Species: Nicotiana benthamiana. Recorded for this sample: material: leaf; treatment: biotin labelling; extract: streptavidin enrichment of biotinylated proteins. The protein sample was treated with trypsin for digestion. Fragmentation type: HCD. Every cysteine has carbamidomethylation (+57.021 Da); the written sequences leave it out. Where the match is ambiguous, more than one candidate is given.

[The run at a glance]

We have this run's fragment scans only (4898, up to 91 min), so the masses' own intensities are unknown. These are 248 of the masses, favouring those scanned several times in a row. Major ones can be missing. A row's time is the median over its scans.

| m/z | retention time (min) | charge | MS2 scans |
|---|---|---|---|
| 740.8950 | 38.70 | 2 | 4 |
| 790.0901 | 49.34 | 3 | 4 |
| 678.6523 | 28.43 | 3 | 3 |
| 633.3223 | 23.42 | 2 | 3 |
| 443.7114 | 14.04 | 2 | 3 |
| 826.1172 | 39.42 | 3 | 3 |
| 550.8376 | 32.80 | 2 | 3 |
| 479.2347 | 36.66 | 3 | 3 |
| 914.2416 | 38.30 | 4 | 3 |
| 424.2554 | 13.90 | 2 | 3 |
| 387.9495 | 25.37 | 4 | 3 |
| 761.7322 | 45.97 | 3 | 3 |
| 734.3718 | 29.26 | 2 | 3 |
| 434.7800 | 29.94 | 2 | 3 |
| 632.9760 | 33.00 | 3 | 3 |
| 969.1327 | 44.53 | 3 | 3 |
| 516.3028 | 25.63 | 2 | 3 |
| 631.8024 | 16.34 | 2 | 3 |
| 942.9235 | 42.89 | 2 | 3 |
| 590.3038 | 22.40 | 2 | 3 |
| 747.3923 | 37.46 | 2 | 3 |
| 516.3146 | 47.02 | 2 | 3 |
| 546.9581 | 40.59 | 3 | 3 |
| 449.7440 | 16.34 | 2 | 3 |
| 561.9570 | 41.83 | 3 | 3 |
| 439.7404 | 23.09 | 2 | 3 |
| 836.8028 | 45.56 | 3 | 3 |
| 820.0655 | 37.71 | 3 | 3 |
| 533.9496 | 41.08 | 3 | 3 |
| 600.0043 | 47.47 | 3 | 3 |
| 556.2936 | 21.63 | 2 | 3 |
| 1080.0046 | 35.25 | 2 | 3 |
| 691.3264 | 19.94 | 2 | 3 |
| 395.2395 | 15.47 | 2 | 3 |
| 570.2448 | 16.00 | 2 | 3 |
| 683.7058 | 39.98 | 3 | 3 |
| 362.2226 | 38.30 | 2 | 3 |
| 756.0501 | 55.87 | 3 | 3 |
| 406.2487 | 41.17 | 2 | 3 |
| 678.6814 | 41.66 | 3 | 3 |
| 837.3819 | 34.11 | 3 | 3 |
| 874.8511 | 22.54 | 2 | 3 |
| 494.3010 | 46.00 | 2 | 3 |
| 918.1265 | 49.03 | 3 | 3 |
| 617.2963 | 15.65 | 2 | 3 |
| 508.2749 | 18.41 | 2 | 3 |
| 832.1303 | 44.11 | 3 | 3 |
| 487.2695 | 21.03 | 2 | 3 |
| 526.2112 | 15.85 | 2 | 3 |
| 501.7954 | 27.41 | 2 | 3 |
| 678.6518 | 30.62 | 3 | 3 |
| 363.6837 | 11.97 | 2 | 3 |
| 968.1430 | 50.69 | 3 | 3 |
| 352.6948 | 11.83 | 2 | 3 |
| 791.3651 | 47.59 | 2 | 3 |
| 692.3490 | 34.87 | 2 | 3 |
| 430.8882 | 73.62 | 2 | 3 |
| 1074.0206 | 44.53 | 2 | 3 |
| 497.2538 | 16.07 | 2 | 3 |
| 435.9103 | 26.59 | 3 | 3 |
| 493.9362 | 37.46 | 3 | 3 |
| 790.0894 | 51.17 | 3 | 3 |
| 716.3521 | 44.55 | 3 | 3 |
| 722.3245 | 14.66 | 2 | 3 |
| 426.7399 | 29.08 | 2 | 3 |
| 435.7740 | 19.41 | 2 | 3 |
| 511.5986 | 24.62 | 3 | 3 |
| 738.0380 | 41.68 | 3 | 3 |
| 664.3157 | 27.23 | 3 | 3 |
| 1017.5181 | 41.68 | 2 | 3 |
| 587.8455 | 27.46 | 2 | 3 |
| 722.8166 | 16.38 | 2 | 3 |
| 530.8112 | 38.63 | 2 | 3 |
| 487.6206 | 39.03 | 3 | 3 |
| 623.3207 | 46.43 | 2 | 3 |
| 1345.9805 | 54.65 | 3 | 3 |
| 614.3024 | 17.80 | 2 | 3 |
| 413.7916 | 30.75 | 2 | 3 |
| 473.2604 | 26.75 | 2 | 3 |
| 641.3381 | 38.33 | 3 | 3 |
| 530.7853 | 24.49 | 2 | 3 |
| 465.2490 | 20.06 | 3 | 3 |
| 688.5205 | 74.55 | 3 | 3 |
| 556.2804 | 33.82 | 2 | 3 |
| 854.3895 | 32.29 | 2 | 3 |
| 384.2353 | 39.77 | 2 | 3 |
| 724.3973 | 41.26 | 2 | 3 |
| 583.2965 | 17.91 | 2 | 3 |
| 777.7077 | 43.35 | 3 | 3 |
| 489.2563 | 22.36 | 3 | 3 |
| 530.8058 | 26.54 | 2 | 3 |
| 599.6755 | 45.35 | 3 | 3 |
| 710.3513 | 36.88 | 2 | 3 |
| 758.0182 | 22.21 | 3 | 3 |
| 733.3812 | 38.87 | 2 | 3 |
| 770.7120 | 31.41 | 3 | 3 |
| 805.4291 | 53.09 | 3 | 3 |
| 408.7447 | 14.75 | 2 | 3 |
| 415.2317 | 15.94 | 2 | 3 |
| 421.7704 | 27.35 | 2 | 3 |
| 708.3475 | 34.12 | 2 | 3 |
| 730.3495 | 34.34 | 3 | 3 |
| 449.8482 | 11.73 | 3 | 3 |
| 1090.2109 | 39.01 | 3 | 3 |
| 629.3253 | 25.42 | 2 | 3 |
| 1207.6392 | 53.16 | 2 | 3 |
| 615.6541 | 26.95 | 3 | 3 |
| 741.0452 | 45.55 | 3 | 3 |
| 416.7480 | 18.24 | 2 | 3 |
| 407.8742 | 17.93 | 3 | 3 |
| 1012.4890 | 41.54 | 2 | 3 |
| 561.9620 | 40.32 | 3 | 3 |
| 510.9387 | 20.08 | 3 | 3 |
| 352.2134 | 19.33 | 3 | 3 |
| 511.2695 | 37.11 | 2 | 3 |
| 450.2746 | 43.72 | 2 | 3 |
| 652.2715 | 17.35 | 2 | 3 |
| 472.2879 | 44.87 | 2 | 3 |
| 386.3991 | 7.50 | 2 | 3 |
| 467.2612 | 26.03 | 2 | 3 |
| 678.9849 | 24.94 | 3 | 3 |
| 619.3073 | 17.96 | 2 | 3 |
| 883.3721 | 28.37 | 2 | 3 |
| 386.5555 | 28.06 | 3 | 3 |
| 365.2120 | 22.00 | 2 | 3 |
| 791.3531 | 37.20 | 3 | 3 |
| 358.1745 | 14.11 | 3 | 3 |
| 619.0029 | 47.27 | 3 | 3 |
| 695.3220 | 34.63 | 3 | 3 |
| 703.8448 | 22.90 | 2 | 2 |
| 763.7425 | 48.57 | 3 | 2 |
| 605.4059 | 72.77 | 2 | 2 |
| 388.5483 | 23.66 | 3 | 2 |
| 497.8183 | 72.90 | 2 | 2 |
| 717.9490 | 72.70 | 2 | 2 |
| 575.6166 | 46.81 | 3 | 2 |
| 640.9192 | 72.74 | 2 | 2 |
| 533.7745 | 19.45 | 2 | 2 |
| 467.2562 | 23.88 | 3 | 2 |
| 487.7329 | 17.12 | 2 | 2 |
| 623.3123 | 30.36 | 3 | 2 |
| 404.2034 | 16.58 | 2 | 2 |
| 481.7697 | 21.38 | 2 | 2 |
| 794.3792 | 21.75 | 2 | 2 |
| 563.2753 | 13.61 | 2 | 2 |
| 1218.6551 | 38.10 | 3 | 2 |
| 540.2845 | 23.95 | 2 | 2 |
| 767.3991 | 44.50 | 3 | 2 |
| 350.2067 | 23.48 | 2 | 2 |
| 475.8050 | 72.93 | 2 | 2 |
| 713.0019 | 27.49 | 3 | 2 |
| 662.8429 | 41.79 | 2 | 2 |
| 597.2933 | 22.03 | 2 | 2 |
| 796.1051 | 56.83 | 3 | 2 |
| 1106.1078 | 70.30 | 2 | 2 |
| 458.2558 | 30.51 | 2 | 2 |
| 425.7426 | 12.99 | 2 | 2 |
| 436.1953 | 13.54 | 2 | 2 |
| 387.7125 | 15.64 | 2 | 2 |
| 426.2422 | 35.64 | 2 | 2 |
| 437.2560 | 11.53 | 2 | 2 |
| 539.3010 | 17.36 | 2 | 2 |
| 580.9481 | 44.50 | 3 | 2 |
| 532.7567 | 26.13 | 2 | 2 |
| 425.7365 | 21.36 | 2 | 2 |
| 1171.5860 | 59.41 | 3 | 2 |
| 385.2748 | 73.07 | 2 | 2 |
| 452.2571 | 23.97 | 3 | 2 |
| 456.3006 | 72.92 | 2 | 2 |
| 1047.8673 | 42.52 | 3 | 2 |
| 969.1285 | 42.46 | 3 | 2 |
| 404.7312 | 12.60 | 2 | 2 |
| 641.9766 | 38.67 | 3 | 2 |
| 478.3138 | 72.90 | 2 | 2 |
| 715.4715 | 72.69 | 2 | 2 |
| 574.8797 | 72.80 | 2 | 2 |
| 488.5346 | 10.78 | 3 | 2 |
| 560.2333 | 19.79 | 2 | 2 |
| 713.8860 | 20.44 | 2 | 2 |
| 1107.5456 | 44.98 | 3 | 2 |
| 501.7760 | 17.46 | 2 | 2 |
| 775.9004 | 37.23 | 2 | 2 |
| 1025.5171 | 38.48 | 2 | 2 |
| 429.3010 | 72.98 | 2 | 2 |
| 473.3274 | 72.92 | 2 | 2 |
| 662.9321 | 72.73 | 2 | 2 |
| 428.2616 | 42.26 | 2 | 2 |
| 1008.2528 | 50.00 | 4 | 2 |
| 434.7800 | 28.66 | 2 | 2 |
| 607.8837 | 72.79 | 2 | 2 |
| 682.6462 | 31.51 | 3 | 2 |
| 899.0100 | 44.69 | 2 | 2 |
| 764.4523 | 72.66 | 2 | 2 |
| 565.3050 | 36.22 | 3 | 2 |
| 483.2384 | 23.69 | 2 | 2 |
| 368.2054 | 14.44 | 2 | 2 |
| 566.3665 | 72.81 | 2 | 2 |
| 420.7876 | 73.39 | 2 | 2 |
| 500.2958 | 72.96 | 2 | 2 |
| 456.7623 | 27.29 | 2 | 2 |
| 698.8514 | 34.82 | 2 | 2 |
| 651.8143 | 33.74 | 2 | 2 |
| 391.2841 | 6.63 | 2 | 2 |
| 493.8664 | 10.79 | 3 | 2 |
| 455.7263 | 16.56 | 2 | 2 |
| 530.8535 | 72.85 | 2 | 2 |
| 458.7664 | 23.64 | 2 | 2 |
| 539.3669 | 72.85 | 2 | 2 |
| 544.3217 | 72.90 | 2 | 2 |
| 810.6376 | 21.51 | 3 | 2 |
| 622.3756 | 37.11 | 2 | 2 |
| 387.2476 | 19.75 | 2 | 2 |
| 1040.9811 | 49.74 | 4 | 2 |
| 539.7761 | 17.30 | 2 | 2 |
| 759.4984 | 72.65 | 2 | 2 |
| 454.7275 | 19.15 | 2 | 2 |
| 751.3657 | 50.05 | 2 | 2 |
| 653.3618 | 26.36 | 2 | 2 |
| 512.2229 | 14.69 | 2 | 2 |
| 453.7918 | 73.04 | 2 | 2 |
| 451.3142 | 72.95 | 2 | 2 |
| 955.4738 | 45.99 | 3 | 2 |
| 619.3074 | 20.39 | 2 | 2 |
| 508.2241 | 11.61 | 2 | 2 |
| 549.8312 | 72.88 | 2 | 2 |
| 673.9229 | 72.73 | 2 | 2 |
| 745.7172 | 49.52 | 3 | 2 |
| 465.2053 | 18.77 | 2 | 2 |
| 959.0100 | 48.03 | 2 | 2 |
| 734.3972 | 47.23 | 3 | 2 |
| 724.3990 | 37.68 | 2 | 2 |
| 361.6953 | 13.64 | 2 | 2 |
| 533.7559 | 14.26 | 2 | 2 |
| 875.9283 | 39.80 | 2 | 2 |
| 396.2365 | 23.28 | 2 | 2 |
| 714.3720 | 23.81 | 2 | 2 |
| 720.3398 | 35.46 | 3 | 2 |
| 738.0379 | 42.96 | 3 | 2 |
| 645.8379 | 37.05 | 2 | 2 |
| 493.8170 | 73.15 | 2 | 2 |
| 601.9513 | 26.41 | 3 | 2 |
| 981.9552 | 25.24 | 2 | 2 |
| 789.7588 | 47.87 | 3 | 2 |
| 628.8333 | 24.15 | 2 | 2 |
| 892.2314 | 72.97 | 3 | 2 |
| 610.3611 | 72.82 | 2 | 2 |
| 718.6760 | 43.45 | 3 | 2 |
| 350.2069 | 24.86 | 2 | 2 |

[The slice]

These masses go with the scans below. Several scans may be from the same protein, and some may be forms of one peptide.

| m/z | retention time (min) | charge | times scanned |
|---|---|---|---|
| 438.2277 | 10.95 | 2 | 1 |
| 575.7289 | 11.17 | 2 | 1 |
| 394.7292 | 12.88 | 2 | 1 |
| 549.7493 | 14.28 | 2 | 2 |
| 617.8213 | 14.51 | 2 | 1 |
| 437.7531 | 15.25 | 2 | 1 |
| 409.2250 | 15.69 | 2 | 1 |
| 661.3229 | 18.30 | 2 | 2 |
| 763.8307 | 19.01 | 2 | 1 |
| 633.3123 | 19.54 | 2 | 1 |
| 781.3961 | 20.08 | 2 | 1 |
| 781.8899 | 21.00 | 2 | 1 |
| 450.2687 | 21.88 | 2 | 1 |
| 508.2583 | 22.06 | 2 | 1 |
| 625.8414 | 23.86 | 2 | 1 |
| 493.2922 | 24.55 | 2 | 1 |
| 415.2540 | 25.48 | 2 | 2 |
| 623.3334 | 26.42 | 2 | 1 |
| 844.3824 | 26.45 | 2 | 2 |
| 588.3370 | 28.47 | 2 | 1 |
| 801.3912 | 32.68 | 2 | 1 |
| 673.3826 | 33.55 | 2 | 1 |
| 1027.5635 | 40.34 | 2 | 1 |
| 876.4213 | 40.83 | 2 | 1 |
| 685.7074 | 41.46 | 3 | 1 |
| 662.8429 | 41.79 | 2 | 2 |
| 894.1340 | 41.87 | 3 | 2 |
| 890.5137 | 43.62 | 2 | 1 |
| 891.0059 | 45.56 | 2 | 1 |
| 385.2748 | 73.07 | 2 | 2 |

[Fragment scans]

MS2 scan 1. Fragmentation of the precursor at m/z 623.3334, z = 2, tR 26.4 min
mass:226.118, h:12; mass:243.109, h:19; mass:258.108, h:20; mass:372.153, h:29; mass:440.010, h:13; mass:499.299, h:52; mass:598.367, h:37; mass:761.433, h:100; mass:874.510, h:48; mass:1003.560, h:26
Peaks accounted for: 499.299 -> y5+, 598.367 -> y6+, 761.433 -> y7+, 874.510 -> y8+, 1003.560 -> y9+, 243.109 -> b3+, 372.153 -> b4+, 258.108 -> int QE
Assignment: GGQEIYVGPLGR
Confidence in the match: 90%
Source protein: PDR-type ACB transporter (NbPDR2a, A0A0H5AWB5, Nicotiana benthamiana)

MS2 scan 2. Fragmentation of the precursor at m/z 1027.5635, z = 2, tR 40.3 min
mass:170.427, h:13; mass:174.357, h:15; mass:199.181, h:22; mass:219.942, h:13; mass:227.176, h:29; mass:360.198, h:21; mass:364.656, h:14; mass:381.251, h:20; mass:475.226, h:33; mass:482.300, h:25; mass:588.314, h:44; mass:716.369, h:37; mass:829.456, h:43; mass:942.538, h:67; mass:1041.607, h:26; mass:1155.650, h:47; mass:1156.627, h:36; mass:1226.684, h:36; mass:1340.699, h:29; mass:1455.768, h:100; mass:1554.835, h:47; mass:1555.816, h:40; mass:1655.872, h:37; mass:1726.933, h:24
Peaks accounted for: 360.198 -> y3+, 475.226 -> y4+, 588.314 -> y5+, 716.369 -> y6+, 829.456 -> y7+, 942.538 -> y8+, 1041.607 -> y9+, 1155.650 -> y10+, 1226.684 -> y11+, 1455.768 -> y13+, 1554.835 -> y14+, 1655.872 -> y15+, 227.176 -> b2+, 381.251 -> b4-H2O+, 482.300 -> b5-H2O+, 199.181 -> a2+
Assignment: ILTATVDNANVLLQIDNAR
Confidence in the match: 99%
Source protein: Keratin, type I cytoskeletal 14 (KRT14, P02533, Homo sapiens) (or a close relative), a common contaminant

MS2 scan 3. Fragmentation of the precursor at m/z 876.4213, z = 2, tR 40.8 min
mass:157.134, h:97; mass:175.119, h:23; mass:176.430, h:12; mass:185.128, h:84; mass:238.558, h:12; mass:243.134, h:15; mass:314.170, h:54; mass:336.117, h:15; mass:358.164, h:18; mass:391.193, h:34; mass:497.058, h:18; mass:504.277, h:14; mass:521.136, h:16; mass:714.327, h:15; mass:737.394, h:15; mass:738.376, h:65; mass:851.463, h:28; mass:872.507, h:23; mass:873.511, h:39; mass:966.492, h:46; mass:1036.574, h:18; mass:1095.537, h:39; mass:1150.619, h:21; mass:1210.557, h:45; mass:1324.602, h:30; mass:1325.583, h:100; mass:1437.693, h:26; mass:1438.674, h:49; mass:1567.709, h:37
Peaks accounted for: 175.119 -> y1+, 391.193 -> y3+, 504.277 -> y4+, 738.376 -> y6+, 851.463 -> y7+, 966.492 -> y8+, 1095.537 -> y9+, 1210.557 -> y10+, 1325.583 -> y11+, 1438.674 -> y12+, 1567.709 -> y13+, 185.128 -> b2+, 314.170 -> b3+, 157.134 -> a2+, 243.134 -> int IE
Assignment: AIELDDEDISFITN[+0.9840]R
Confidence in the match: 98%
Source protein: Hsp70-Hsp90 organizing protein 3-like (LOC107764535, A0AC58TQY0, Nicotiana tabacum)

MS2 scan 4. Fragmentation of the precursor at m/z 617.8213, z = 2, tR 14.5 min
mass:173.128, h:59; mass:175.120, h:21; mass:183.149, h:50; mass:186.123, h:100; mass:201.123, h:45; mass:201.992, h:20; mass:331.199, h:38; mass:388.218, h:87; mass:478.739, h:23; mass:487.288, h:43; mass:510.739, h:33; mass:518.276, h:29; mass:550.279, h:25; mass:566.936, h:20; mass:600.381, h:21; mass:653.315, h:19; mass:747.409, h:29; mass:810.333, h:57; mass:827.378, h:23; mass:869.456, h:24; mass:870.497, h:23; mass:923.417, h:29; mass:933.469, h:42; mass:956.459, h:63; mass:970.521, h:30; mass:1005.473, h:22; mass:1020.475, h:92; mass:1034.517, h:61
Peaks accounted for: 331.199 -> y3+, 388.218 -> y4+, 487.288 -> y5+, 600.381 -> y6+, 747.409 -> y7+, 933.469 -> y9+, 1034.517 -> y10+, 201.123 -> b2+, 970.521 -> y10-CH4SO+, 173.128 -> a2+
Assignment: VTTGEM[+15.9949]LVGPSK
Confidence in the match: 50%
Other contenders: VTTGEM[+15.9949]IVGPSK (prob. 50%)
Leucine and isoleucine cannot be told apart here.
Source protein: PDR-type ACB transporter (NbPDR2a, A0A0H5AWB5, Nicotiana benthamiana)

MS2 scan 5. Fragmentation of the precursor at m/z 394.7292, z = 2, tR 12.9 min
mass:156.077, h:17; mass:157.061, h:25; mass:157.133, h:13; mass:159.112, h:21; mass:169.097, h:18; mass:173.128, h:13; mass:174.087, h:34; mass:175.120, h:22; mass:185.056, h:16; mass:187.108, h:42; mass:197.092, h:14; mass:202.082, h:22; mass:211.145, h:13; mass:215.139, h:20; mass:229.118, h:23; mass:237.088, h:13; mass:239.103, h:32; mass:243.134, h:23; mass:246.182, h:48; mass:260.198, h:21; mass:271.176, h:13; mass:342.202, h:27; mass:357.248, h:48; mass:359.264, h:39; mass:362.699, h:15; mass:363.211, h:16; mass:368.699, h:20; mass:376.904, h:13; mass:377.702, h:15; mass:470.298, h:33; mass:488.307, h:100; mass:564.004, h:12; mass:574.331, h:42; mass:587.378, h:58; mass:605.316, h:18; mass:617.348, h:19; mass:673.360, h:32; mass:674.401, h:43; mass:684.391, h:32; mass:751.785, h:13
Peaks accounted for: 246.182 -> y2+, 359.264 -> y3+, 488.307 -> y4+, 587.378 -> y5+, 674.401 -> y6+, 202.082 -> b2+, 470.298 -> y4-H2O+, 185.056 -> b2-NH3+, 174.087 -> a2+, 342.202 -> int VEL
Assignment: NSVELVK
Confidence in the match: 85%
Source protein: Uncharacterized protein LOC104233719 (LOC104233719, A0A1U7XET0, Nicotiana sylvestris)

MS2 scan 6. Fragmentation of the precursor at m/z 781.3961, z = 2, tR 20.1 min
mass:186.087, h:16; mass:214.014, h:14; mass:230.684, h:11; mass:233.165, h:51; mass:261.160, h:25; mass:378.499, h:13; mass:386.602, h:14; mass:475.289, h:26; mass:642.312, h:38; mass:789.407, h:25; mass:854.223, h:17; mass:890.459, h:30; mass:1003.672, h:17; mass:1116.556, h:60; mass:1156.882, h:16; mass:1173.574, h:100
Peaks accounted for: 475.289 -> y4+, 789.407 -> y7+, 890.459 -> y8+, 1116.556 -> y10+, 1173.574 -> y11+, 261.160 -> b2+, 642.312 -> y12-H2O++, 233.165 -> a2+, 186.087 -> int QG
Assignment: FLQGPETDQATVQK
Confidence in the match: 90%
Source protein: Phototropin-2-like isoform X1 (LOC107764484, A0AC58TBF2, Nicotiana tabacum)

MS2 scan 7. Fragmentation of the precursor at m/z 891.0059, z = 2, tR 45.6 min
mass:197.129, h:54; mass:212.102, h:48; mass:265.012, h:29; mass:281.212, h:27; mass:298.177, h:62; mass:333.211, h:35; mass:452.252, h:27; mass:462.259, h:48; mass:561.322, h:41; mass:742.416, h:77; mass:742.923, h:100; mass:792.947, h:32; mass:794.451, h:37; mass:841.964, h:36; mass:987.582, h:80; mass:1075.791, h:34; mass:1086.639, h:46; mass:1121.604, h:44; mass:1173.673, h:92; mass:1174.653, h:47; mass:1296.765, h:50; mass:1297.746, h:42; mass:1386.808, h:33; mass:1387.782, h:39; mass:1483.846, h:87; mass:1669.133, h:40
Peaks accounted for: 333.211 -> y3+, 462.259 -> y4+, 561.322 -> y5+, 987.582 -> y9+, 1086.639 -> y10+, 1173.673 -> y11+, 1386.808 -> y13+, 1483.846 -> y14+, 742.416 -> y14++, 792.947 -> y15++, 197.129 -> b2+, 298.177 -> b3+, 794.451 -> b8+, 1121.604 -> b11+, 212.102 -> int PN, 742.923 -> y14++ 13C
Assignment: VPTPNVSVVDLVVQ[+0.9840]VSK
Confidence in the match: 98%
Source protein: Glyceraldehyde-3-phosphate dehydrogenase A, chloroplastic (GAPA, P09043, Nicotiana tabacum)

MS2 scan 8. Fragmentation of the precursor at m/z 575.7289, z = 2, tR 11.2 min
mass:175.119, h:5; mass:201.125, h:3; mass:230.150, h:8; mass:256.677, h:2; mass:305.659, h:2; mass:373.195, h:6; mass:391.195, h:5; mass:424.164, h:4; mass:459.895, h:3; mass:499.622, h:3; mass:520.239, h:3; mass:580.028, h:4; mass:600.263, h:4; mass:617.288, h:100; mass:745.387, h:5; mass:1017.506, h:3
Peaks accounted for: no ion series assigned
Assignment: no peptide assigned

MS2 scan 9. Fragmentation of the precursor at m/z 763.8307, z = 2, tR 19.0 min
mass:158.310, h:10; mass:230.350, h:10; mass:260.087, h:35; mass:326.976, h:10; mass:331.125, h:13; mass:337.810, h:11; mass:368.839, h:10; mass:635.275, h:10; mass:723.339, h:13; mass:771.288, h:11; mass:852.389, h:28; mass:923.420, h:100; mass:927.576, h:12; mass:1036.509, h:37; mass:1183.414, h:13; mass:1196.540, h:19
Peaks accounted for: 723.339 -> y6+, 852.389 -> y7+, 923.420 -> y8+, 1036.509 -> y9+, 1196.540 -> y10+, 260.087 -> b3+, 331.125 -> b4+
Assignment: SGDACIAEYQ[+0.9840]QAGR
Confidence in the match: 45%
Other contenders: SGDACIAEYQQ[+0.9840]AGR (prob. 40%)
The site of the modification is ambiguous.
Source protein: Bifunctional ligase/repressor BirA (birA, P06709, Escherichia coli), a common contaminant

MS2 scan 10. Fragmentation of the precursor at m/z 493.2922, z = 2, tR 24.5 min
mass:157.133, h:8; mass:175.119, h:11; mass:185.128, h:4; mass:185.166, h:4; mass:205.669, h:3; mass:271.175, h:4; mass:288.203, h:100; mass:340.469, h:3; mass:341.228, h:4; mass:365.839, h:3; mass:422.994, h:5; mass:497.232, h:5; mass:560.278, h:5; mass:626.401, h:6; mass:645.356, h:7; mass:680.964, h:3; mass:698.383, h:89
Peaks accounted for: 175.119 -> y1+, 288.203 -> y2+, 645.356 -> y5+, 185.128 -> b2+, 341.228 -> b3+, 698.383 -> b6+, 271.175 -> y2-NH3+, 157.133 -> a2+
Assignment: ALRLEDLR
Confidence in the match: 70%
Source protein: Ribulose bisphosphate carboxylase large chain (rbcL, Q3C1J4, Nicotiana sylvestris), if the peptide is right

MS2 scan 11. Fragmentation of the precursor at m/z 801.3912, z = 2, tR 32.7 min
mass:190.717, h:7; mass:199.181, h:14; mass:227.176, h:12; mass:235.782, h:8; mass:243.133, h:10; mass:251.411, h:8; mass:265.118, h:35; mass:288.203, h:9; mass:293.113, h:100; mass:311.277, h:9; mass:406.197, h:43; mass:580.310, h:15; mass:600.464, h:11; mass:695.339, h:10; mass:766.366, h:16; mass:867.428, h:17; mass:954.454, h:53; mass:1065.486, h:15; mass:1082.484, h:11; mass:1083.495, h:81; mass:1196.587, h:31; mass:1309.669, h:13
Peaks accounted for: 288.203 -> y2+, 580.310 -> y4+, 695.339 -> y5+, 766.366 -> y6+, 867.428 -> y7+, 954.454 -> y8+, 1083.495 -> y9+, 1196.587 -> y10+, 1309.669 -> y11+, 293.113 -> b2+, 406.197 -> b3+, 1065.486 -> y9-H2O+, 265.118 -> a2+, 199.181 -> int LI-CO, 227.176 -> int LI, 243.133 -> int EL
Assignment: YELIQ[+0.9840]STADYEIR
Confidence in the match: 99%
Source protein: Heme-binding-like protein At3g10130, chloroplastic (LOC104241533, A0A1U7Y6B4, Nicotiana sylvestris)

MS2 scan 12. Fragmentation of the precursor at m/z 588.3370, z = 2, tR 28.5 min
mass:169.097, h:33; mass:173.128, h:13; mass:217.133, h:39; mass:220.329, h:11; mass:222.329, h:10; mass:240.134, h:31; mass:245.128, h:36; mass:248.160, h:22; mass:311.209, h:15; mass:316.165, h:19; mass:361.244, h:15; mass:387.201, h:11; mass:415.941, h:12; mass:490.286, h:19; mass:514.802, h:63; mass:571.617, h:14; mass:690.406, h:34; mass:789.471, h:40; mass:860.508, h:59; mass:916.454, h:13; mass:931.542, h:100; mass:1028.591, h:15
Peaks accounted for: 248.160 -> y2+, 361.244 -> y3+, 490.286 -> y4+, 690.406 -> y6+, 789.471 -> y7+, 860.508 -> y8+, 931.542 -> y9+, 1028.591 -> y10+, 514.802 -> y10++, 245.128 -> b2+, 316.165 -> b3+, 387.201 -> b4+, 217.133 -> a2+, 169.097 -> int PA, 240.134 -> int PAA
Assignment: FPAAVTVQ[+0.9840]ITK
Confidence in the match: 99%
Source protein: Translocase of chloroplast 159, chloroplastic-like (LOC142161645, A0AC58TTH2, Nicotiana tabacum)

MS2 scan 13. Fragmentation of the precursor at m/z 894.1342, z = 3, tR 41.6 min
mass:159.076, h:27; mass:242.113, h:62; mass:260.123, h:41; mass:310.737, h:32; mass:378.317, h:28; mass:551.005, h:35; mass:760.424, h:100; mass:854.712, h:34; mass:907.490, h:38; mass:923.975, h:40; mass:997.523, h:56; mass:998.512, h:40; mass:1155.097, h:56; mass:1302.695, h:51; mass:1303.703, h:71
Peaks accounted for: 760.424 -> y8+, 907.490 -> y9+, 1302.695 -> y13+, 923.975 -> y18++, 997.523 -> y19++, 159.076 -> b2+, 260.123 -> b3+, 242.113 -> b3-H2O+, 1303.703 -> y13+ 13C
Assignment: SATINSIFGEEKTPINAFGPATTSVK
Confidence in the match: 90%
Source protein: Translocase of chloroplast 159, chloroplastic-like (LOC142161645, A0AC58TTH2, Nicotiana tabacum)

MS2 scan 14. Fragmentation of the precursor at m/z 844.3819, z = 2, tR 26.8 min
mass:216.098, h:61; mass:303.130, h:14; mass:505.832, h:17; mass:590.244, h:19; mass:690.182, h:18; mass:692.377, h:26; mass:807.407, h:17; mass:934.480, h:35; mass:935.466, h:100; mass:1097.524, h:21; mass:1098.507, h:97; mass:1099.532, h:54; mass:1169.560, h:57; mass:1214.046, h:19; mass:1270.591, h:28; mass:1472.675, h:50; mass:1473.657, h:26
Peaks accounted for: 692.377 -> y5+, 807.407 -> y6+, 935.466 -> y8+, 1098.507 -> y9+, 1169.560 -> y10+, 1270.591 -> y11+, 1472.675 -> y13+, 216.098 -> b2+, 303.130 -> b3+, 590.244 -> b6+
Assignment: SQSDTAYGAN[+0.9840]FELQR
Confidence in the match: 95%
Source protein: Translocase of chloroplast 159, chloroplastic-like (LOC142161645, A0AC58TTH2, Nicotiana tabacum)

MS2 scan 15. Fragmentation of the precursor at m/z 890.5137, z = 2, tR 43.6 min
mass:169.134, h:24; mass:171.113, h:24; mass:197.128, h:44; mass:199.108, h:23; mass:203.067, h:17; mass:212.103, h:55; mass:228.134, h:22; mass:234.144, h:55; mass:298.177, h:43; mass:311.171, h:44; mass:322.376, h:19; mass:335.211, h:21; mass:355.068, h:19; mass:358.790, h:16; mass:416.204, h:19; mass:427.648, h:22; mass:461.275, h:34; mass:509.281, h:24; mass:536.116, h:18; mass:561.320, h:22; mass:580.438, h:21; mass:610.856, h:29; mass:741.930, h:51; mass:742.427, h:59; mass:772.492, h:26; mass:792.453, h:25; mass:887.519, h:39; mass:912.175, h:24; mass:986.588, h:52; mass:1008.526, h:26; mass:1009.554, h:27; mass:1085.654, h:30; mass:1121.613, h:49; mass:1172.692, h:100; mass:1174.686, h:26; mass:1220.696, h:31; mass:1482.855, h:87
Compared with scan 7, this peptide measures about 0.98 Da lighter. Shared peaks include that scan's b2+, b3+ and b11+. Shifted by that mass: that scan's y4+ to 461.275, y9+ to 986.588, y10+ to 1085.654, y11+ to 1172.692, y14+ to 1482.855.
Peaks accounted for: 234.144 -> y2+, 461.275 -> y4+, 772.492 -> y7+, 887.519 -> y8+, 986.588 -> y9+, 1085.654 -> y10+, 1172.692 -> y11+, 1482.855 -> y14+, 741.930 -> y14++, 792.453 -> y15++, 197.128 -> b2+, 298.177 -> b3+, 1008.526 -> b10+, 1121.613 -> b11+, 1220.696 -> b12+, 169.134 -> a2+, 171.113 -> int PT-CO, 199.108 -> int PT, 212.103 -> int PN, 228.134 -> int VQ, 311.171 -> int PNV, 742.427 -> y14++ 13C
Assignment: VPTPNVSVVDLVVQVSK
Confidence in the match: 99%
Source protein: Glyceraldehyde-3-phosphate dehydrogenase A, chloroplastic (GAPA, P09043, Nicotiana tabacum)

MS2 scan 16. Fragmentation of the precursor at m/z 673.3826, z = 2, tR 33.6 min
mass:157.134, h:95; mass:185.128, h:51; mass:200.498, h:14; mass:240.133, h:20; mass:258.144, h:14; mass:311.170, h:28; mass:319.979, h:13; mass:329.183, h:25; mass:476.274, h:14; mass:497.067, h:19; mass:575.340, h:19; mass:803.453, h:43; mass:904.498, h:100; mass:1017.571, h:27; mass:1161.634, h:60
Peaks accounted for: 476.274 -> y4+, 575.340 -> y5+, 803.453 -> y7+, 904.498 -> y8+, 1017.571 -> y9+, 1161.634 -> y11+, 185.128 -> b2+, 329.183 -> b4+, 311.170 -> b4-H2O+, 157.134 -> a2+, 240.133 -> int LGS-H2O, 258.144 -> int LGS
Assignment: ALGSITEVVQ[+0.9840]TVK
Confidence in the match: 95%
Source protein: Phototropin-2-like isoform X1 (LOC107764484, A0AC58TBF2, Nicotiana tabacum)

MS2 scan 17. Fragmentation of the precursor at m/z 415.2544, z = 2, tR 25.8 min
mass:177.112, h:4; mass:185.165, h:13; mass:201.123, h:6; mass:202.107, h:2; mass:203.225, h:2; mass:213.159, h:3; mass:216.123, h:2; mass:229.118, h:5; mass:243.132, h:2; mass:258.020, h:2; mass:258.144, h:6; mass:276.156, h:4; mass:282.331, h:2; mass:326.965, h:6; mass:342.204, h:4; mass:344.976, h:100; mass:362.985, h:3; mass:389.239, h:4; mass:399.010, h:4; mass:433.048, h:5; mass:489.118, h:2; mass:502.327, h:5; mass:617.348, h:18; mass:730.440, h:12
Peaks accounted for: 276.156 -> y2+, 389.239 -> y3+, 502.327 -> y4+, 617.348 -> y5+, 730.440 -> y6+, 213.159 -> b2+, 258.144 -> y2-H2O+, 185.165 -> a2+, 342.204 -> int LDL
Assignment: VLDLLEK
Confidence in the match: 80%
Other contenders: VLDLIEK (prob. 15%)
Leucine and isoleucine cannot be told apart here.
Source protein: Calnexin homolog 1-like (LOC104239286, A0A1U7Y0A6, Nicotiana sylvestris)

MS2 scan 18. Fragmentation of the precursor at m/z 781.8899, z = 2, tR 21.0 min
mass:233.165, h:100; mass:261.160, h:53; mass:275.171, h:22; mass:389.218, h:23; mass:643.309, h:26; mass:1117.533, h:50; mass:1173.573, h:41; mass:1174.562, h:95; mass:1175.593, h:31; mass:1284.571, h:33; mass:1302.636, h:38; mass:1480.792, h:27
Relative to scan 6, the neutral mass is about 0.99 Da heavier. Shared peaks include that scan's b2+. Moved by the same mass: that scan's y10+ to 1117.533, y11+ to 1174.562.
Peaks accounted for: 275.171 -> y2+, 1117.533 -> y10+, 1174.562 -> y11+, 261.160 -> b2+, 389.218 -> b3+, 233.165 -> a2+
Assignment: FLQGPETDQ[+0.9840]ATVQK
Confidence in the match: 60%
Other contenders: FLQGPETDQATVQ[+0.9840]K (prob. 15%)
The site of the modification is ambiguous.
Source protein: Phototropin-2-like isoform X1 (LOC107764484, A0AC58TBF2, Nicotiana tabacum), if the peptide is right

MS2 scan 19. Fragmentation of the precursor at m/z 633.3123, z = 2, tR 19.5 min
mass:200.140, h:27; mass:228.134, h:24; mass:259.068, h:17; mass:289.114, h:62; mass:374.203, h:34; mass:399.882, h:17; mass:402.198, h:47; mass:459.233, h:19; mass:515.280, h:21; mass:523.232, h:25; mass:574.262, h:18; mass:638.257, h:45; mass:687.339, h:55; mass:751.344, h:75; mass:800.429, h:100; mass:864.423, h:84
Peaks accounted for: 523.232 -> y4+, 638.257 -> y5+, 751.344 -> y6+, 864.423 -> y7+, 289.114 -> b3+, 402.198 -> b4+, 515.280 -> b5+, 459.233 -> y4-CH4SO+, 574.262 -> y5-CH4SO+, 687.339 -> y6-CH4SO+, 800.429 -> y7-CH4SO+, 374.203 -> a4+, 200.140 -> int NI-CO, 228.134 -> int NI
Assignment: SSNILLDSNM[+15.9949]R
Confidence in the match: 99%
Source protein: LysM domain receptor-like kinase 4 (LOC104214957, A0A1U7VKX9, Nicotiana sylvestris)

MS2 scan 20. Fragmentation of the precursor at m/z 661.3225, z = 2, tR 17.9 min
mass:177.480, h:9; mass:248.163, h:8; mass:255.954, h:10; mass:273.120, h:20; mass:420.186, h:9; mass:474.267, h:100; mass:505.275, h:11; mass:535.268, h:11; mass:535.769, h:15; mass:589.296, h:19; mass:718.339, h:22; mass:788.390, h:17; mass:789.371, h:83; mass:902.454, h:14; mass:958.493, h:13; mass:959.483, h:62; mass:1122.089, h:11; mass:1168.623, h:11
Peaks accounted for: 474.267 -> y4+, 589.296 -> y5+, 718.339 -> y6+, 789.371 -> y7+, 902.454 -> y8+, 959.483 -> y9+, 420.186 -> b4+, 535.268 -> y10-H2O++, 535.769 -> y10-NH3++, 273.120 -> int SQG
Assignment: FSQGLAQ[+0.9840]DPTTR
Confidence in the match: 99%
Source protein: Photosystem I P700 chlorophyll a apoprotein A2 (psaB, Q3C1H9, Nicotiana sylvestris)

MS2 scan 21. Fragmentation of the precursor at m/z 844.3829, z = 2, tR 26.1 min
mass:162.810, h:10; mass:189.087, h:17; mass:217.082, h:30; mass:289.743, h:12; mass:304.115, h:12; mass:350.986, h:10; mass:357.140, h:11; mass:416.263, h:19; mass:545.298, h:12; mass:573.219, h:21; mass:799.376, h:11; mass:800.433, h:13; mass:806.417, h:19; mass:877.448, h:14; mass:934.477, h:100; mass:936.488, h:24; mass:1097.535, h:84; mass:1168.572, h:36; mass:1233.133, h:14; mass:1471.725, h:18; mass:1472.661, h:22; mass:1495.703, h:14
Peaks accounted for: no ion series assigned
Assignment: none found

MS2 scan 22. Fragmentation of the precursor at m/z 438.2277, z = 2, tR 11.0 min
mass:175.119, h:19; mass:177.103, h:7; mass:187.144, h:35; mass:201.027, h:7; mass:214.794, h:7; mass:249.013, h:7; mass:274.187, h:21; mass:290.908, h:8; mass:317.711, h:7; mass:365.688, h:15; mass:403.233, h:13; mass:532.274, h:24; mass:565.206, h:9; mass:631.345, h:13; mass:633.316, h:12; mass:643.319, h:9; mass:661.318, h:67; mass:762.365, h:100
Peaks accounted for: 175.119 -> y1+, 274.187 -> y2+, 403.233 -> y3+, 532.274 -> y4+, 661.318 -> y5+, 762.365 -> y6+, 187.144 -> a2+
Assignment: ITEEEVR
Confidence in the match: 99%
Source protein: Respiratory burst oxidase homolog (NbrbohB, Q84KK7, Nicotiana benthamiana)

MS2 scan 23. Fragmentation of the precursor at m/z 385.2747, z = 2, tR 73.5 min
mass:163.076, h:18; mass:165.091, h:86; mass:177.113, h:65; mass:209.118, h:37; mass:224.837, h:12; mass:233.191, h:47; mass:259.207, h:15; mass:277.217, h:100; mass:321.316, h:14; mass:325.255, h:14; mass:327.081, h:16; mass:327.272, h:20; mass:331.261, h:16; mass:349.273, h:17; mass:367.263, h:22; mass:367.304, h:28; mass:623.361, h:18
Peaks accounted for: no ion series assigned
Assignment: no confident match

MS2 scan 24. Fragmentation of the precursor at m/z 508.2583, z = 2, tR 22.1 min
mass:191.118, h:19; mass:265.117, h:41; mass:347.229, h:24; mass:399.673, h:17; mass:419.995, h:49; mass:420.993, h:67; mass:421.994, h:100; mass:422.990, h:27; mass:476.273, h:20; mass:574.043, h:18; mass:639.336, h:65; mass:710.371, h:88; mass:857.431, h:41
Peaks accounted for: 347.229 -> y3+, 476.273 -> y4+, 639.336 -> y5+, 710.371 -> y6+
Assignment: GTFAYESLK
Confidence in the match: 99%
Source protein: non-specific serine/threonine protein kinase (LOC104244823, A0A1U7YIH3, Nicotiana sylvestris)

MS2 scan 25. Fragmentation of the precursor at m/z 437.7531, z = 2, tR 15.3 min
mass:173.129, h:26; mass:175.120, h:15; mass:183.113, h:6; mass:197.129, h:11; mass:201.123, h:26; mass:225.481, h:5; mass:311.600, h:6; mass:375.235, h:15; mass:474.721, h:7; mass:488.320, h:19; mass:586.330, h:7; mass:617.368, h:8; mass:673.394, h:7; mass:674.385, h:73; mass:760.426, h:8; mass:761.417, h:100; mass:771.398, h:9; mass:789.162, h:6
Peaks accounted for: 175.120 -> y1+, 375.235 -> y3+, 488.320 -> y4+, 617.368 -> y5+, 674.385 -> y6+, 761.417 -> y7+, 201.123 -> b2+, 183.113 -> b2-H2O+, 173.129 -> a2+
Assignment: LSGQ[+0.9840]ITVR
Confidence in the match: 99%
Source protein: Translocase of chloroplast 159, chloroplastic-like (LOC142161645, A0AC58TTH2, Nicotiana tabacum)

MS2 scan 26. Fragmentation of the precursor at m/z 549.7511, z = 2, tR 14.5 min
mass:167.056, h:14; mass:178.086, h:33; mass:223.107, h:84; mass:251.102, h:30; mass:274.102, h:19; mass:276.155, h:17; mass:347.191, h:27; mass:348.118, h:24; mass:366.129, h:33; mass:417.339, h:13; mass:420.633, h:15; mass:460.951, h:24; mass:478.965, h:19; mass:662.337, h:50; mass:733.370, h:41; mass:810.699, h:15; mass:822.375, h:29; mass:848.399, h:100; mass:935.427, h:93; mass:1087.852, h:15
Peaks accounted for: 276.155 -> y2+, 347.191 -> y3+, 662.337 -> y6+, 733.370 -> y7+, 848.399 -> y8+, 935.427 -> y9+, 251.102 -> b2+, 366.129 -> b3+, 348.118 -> b3-H2O+, 223.107 -> a2+, 274.102 -> int SDA
Assignment: YSDALSDAQ[+0.9840]K
Confidence in the match: 98%
Source protein: Hsp70-Hsp90 organizing protein 3-like (LOC107764535, A0AC58TQY0, Nicotiana tabacum)

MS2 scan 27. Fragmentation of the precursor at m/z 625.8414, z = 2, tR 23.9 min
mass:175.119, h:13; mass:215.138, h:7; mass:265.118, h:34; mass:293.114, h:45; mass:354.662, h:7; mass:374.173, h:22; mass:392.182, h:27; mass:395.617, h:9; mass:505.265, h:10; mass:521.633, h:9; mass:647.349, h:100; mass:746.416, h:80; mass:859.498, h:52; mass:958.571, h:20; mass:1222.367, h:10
Peaks accounted for: 175.119 -> y1+, 647.349 -> y7+, 746.416 -> y8+, 859.498 -> y9+, 958.571 -> y10+, 293.114 -> b2+, 392.182 -> b3+, 505.265 -> b4+, 374.173 -> b3-H2O+, 265.118 -> a2+
Assignment: Q[+0.9840]YVLVGSAGTVR
Confidence in the match: 90%
Source protein: a variant or close relative of Translocase of chloroplast 159, chloroplastic-like (LOC142161645, A0AC58TTH2, Nicotiana tabacum)

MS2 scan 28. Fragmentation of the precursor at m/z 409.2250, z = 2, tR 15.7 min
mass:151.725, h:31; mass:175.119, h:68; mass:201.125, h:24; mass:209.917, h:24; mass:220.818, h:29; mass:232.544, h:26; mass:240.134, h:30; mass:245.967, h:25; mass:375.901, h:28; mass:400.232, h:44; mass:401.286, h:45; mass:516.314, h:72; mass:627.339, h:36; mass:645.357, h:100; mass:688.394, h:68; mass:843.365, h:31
Peaks accounted for: 175.119 -> y1+, 401.286 -> y3+, 516.314 -> y4+, 645.357 -> y5+, 627.339 -> y5-H2O+
Assignment: ATEDLLR
Confidence in the match: 90%
Other contenders: ATEDILR (prob. 5%)
Leucine and isoleucine cannot be told apart here.
Source protein: Uncharacterized protein LOC104220125 (LOC104220125, A0A1U7VMT1, Nicotiana sylvestris)

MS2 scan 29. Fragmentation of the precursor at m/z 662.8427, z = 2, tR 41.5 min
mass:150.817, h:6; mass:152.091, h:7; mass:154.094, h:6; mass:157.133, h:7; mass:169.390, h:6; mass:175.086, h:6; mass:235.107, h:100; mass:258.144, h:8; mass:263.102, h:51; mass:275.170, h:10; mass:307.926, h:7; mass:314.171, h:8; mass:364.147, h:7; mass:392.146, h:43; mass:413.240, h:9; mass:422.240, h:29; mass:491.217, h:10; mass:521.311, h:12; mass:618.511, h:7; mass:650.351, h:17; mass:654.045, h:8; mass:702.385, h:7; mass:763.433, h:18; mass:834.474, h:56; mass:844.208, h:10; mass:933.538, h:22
Peaks accounted for: 275.170 -> y2+, 422.240 -> y3+, 521.311 -> y4+, 650.351 -> y5+, 763.433 -> y6+, 834.474 -> y7+, 933.538 -> y8+, 263.102 -> b2+, 392.146 -> b3+, 491.217 -> b4+, 258.144 -> y2-NH3+, 235.107 -> a2+, 364.147 -> a3+, 314.171 -> int AIE, 413.240 -> int EVAI
Assignment: DFEVAIEVFQK
Confidence in the match: 99%
Source protein: Hsp70-Hsp90 organizing protein 3-like (LOC107764535, A0AC58TQY0, Nicotiana tabacum)

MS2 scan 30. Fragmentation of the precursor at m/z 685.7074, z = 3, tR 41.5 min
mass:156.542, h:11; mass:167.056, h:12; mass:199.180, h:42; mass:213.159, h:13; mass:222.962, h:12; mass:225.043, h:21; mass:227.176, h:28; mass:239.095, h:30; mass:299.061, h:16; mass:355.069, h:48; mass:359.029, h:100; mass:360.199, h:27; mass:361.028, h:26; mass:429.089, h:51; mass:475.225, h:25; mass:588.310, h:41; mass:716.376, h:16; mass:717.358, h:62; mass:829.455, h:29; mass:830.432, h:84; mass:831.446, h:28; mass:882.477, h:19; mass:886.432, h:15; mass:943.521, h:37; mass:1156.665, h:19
Compared with scan 2, this peptide measures about 0.99 Da heavier. The peaks in common include that scan's b2+, y3+, y4+ and y5+. Moved by the same mass: that scan's y6+ to 717.358, y7+ to 830.432, y8+ to 943.521.
Peaks accounted for: 360.199 -> y3+, 475.225 -> y4+, 588.310 -> y5+, 717.358 -> y6+, 830.432 -> y7+, 943.521 -> y8+, 227.176 -> b2+, 199.180 -> a2+, 213.159 -> int VL
Assignment: ILTATVDNANVLLQ[+0.9840]IDNAR
Confidence in the match: 90%
Source protein: Keratin, type I cytoskeletal 14 (KRT14, P02533, Homo sapiens) (or a close relative), a common contaminant

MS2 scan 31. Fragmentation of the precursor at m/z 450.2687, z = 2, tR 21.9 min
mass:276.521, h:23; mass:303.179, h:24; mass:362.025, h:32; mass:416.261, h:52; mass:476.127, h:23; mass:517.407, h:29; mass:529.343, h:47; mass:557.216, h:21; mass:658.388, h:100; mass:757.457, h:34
Peaks accounted for: 303.179 -> y2+, 416.261 -> y3+, 529.343 -> y4+, 658.388 -> y5+
Assignment: LQELIQR
Confidence in the match: 30%
Other contenders: IQELLQR (prob. 30%); LQELLQR (prob. 30%)
Leucine and isoleucine cannot be told apart here.
Source protein: tRNA (Cytosine(34)-C(5))-methyltransferase-like (LOC104229518, A0A1U7WPH6, Nicotiana sylvestris)

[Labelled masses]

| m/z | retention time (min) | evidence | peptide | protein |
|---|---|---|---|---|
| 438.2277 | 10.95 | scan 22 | ITEEEVR | NbrbohB |
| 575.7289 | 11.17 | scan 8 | no label | - |
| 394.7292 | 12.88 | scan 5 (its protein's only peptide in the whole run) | NSVELVK | Uncharacterized protein LOC104233719 (A0A1U7XET0) (rests on one peptide) |
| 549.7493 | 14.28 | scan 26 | YSDALSDAQ[+0.9840]K | Hsp70-Hsp90 organizing protein 3-like (A0AC58TQY0) |
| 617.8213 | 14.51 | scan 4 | VTTGEM[+15.9949]LVGPSK (I or L uncertain) | NbPDR2a |
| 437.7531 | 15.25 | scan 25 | LSGQ[+0.9840]ITVR | Translocase of chloroplast 159, chloroplastic-like (A0AC58TTH2) |
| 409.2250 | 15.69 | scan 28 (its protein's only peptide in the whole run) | ATEDLLR | Uncharacterized protein LOC104220125 (A0A1U7VMT1) (rests on one peptide) |
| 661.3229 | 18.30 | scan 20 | FSQGLAQ[+0.9840]DPTTR | psaB |
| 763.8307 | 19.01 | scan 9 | SGDACIAEYQ[+0.9840]QAGR (site uncertain) | birA of Escherichia coli, a contaminant |
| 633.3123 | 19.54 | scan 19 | SSNILLDSNM[+15.9949]R | LysM domain receptor-like kinase 4 (A0A1U7VKX9) |
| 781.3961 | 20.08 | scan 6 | FLQGPETDQATVQK | Phototropin-2-like isoform X1 (A0AC58TBF2) |
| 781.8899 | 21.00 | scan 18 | FLQGPETDQ[+0.9840]ATVQK (uncertain) | Phototropin-2-like isoform X1 (A0AC58TBF2), if the peptide is right |
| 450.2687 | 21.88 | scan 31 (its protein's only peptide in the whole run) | LQELIQR (I or L uncertain) | tRNA (Cytosine(34)-C(5))-methyltransferase-like (A0A1U7WPH6) (rests on one peptide) |
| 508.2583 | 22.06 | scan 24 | GTFAYESLK | non-specific serine/threonine protein kinase (A0A1U7YIH3) |
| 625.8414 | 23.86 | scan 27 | Q[+0.9840]YVLVGSAGTVR | a variant or close relative of Translocase of chloroplast 159, chloroplastic-like (A0AC58TTH2) |
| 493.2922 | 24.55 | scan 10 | ALRLEDLR (uncertain) | rbcL, if the peptide is right |
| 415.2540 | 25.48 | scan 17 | VLDLLEK (I or L uncertain) | Calnexin homolog 1-like (A0A1U7Y0A6) |
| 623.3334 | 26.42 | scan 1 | GGQEIYVGPLGR | NbPDR2a |
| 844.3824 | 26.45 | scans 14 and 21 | SQSDTAYGAN[+0.9840]FELQR | Translocase of chloroplast 159, chloroplastic-like (A0AC58TTH2) |
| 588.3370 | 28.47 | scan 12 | FPAAVTVQ[+0.9840]ITK | Translocase of chloroplast 159, chloroplastic-like (A0AC58TTH2) |
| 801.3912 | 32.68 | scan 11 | YELIQ[+0.9840]STADYEIR | Heme-binding-like protein At3g10130, chloroplastic (A0A1U7Y6B4) |
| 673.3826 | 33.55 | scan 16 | ALGSITEVVQ[+0.9840]TVK | Phototropin-2-like isoform X1 (A0AC58TBF2) |
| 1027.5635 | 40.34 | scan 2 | ILTATVDNANVLLQIDNAR | KRT14 of Homo sapiens (or a close relative), a contaminant |
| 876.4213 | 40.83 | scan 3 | AIELDDEDISFITN[+0.9840]R | Hsp70-Hsp90 organizing protein 3-like (A0AC58TQY0) |
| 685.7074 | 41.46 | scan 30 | ILTATVDNANVLLQ[+0.9840]IDNAR | KRT14 of Homo sapiens (or a close relative), a contaminant |
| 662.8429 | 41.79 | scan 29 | DFEVAIEVFQK | Hsp70-Hsp90 organizing protein 3-like (A0AC58TQY0) |
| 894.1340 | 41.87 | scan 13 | SATINSIFGEEKTPINAFGPATTSVK | Translocase of chloroplast 159, chloroplastic-like (A0AC58TTH2) |
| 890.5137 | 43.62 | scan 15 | VPTPNVSVVDLVVQVSK | GAPA |
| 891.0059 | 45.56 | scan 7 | VPTPNVSVVDLVVQ[+0.9840]VSK | GAPA |
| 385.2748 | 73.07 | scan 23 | likely a PEG-type polymer or detergent, in a series 44.026 Da apart in neutral mass | - |

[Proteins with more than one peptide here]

- Scans 1 and 4: 2 peptides of PDR-type ACB transporter (NbPDR2a, A0A0H5AWB5, Nicotiana benthamiana). These scans cover residues 345-356 and 1066-1077 of its 1436 residues.
- Scans 3, 26 and 29: 3 peptides of Hsp70-Hsp90 organizing protein 3-like (LOC107764535, A0AC58TQY0, Nicotiana tabacum). These scans cover residues 52-61, 274-288 and 342-352 of its 576 residues.
- Scans 6 and 16: 2 peptides of Phototropin-2-like isoform X1 (LOC107764484, A0AC58TBF2, Nicotiana tabacum). These scans cover residues 300-312 and 481-494 of its 986 residues. Scan 18 may belong here too.
- Scans 12, 13, 14, 25 and 27: 5 peptides of Translocase of chloroplast 159, chloroplastic-like (LOC142161645, A0AC58TTH2, Nicotiana tabacum) or of its close relatives.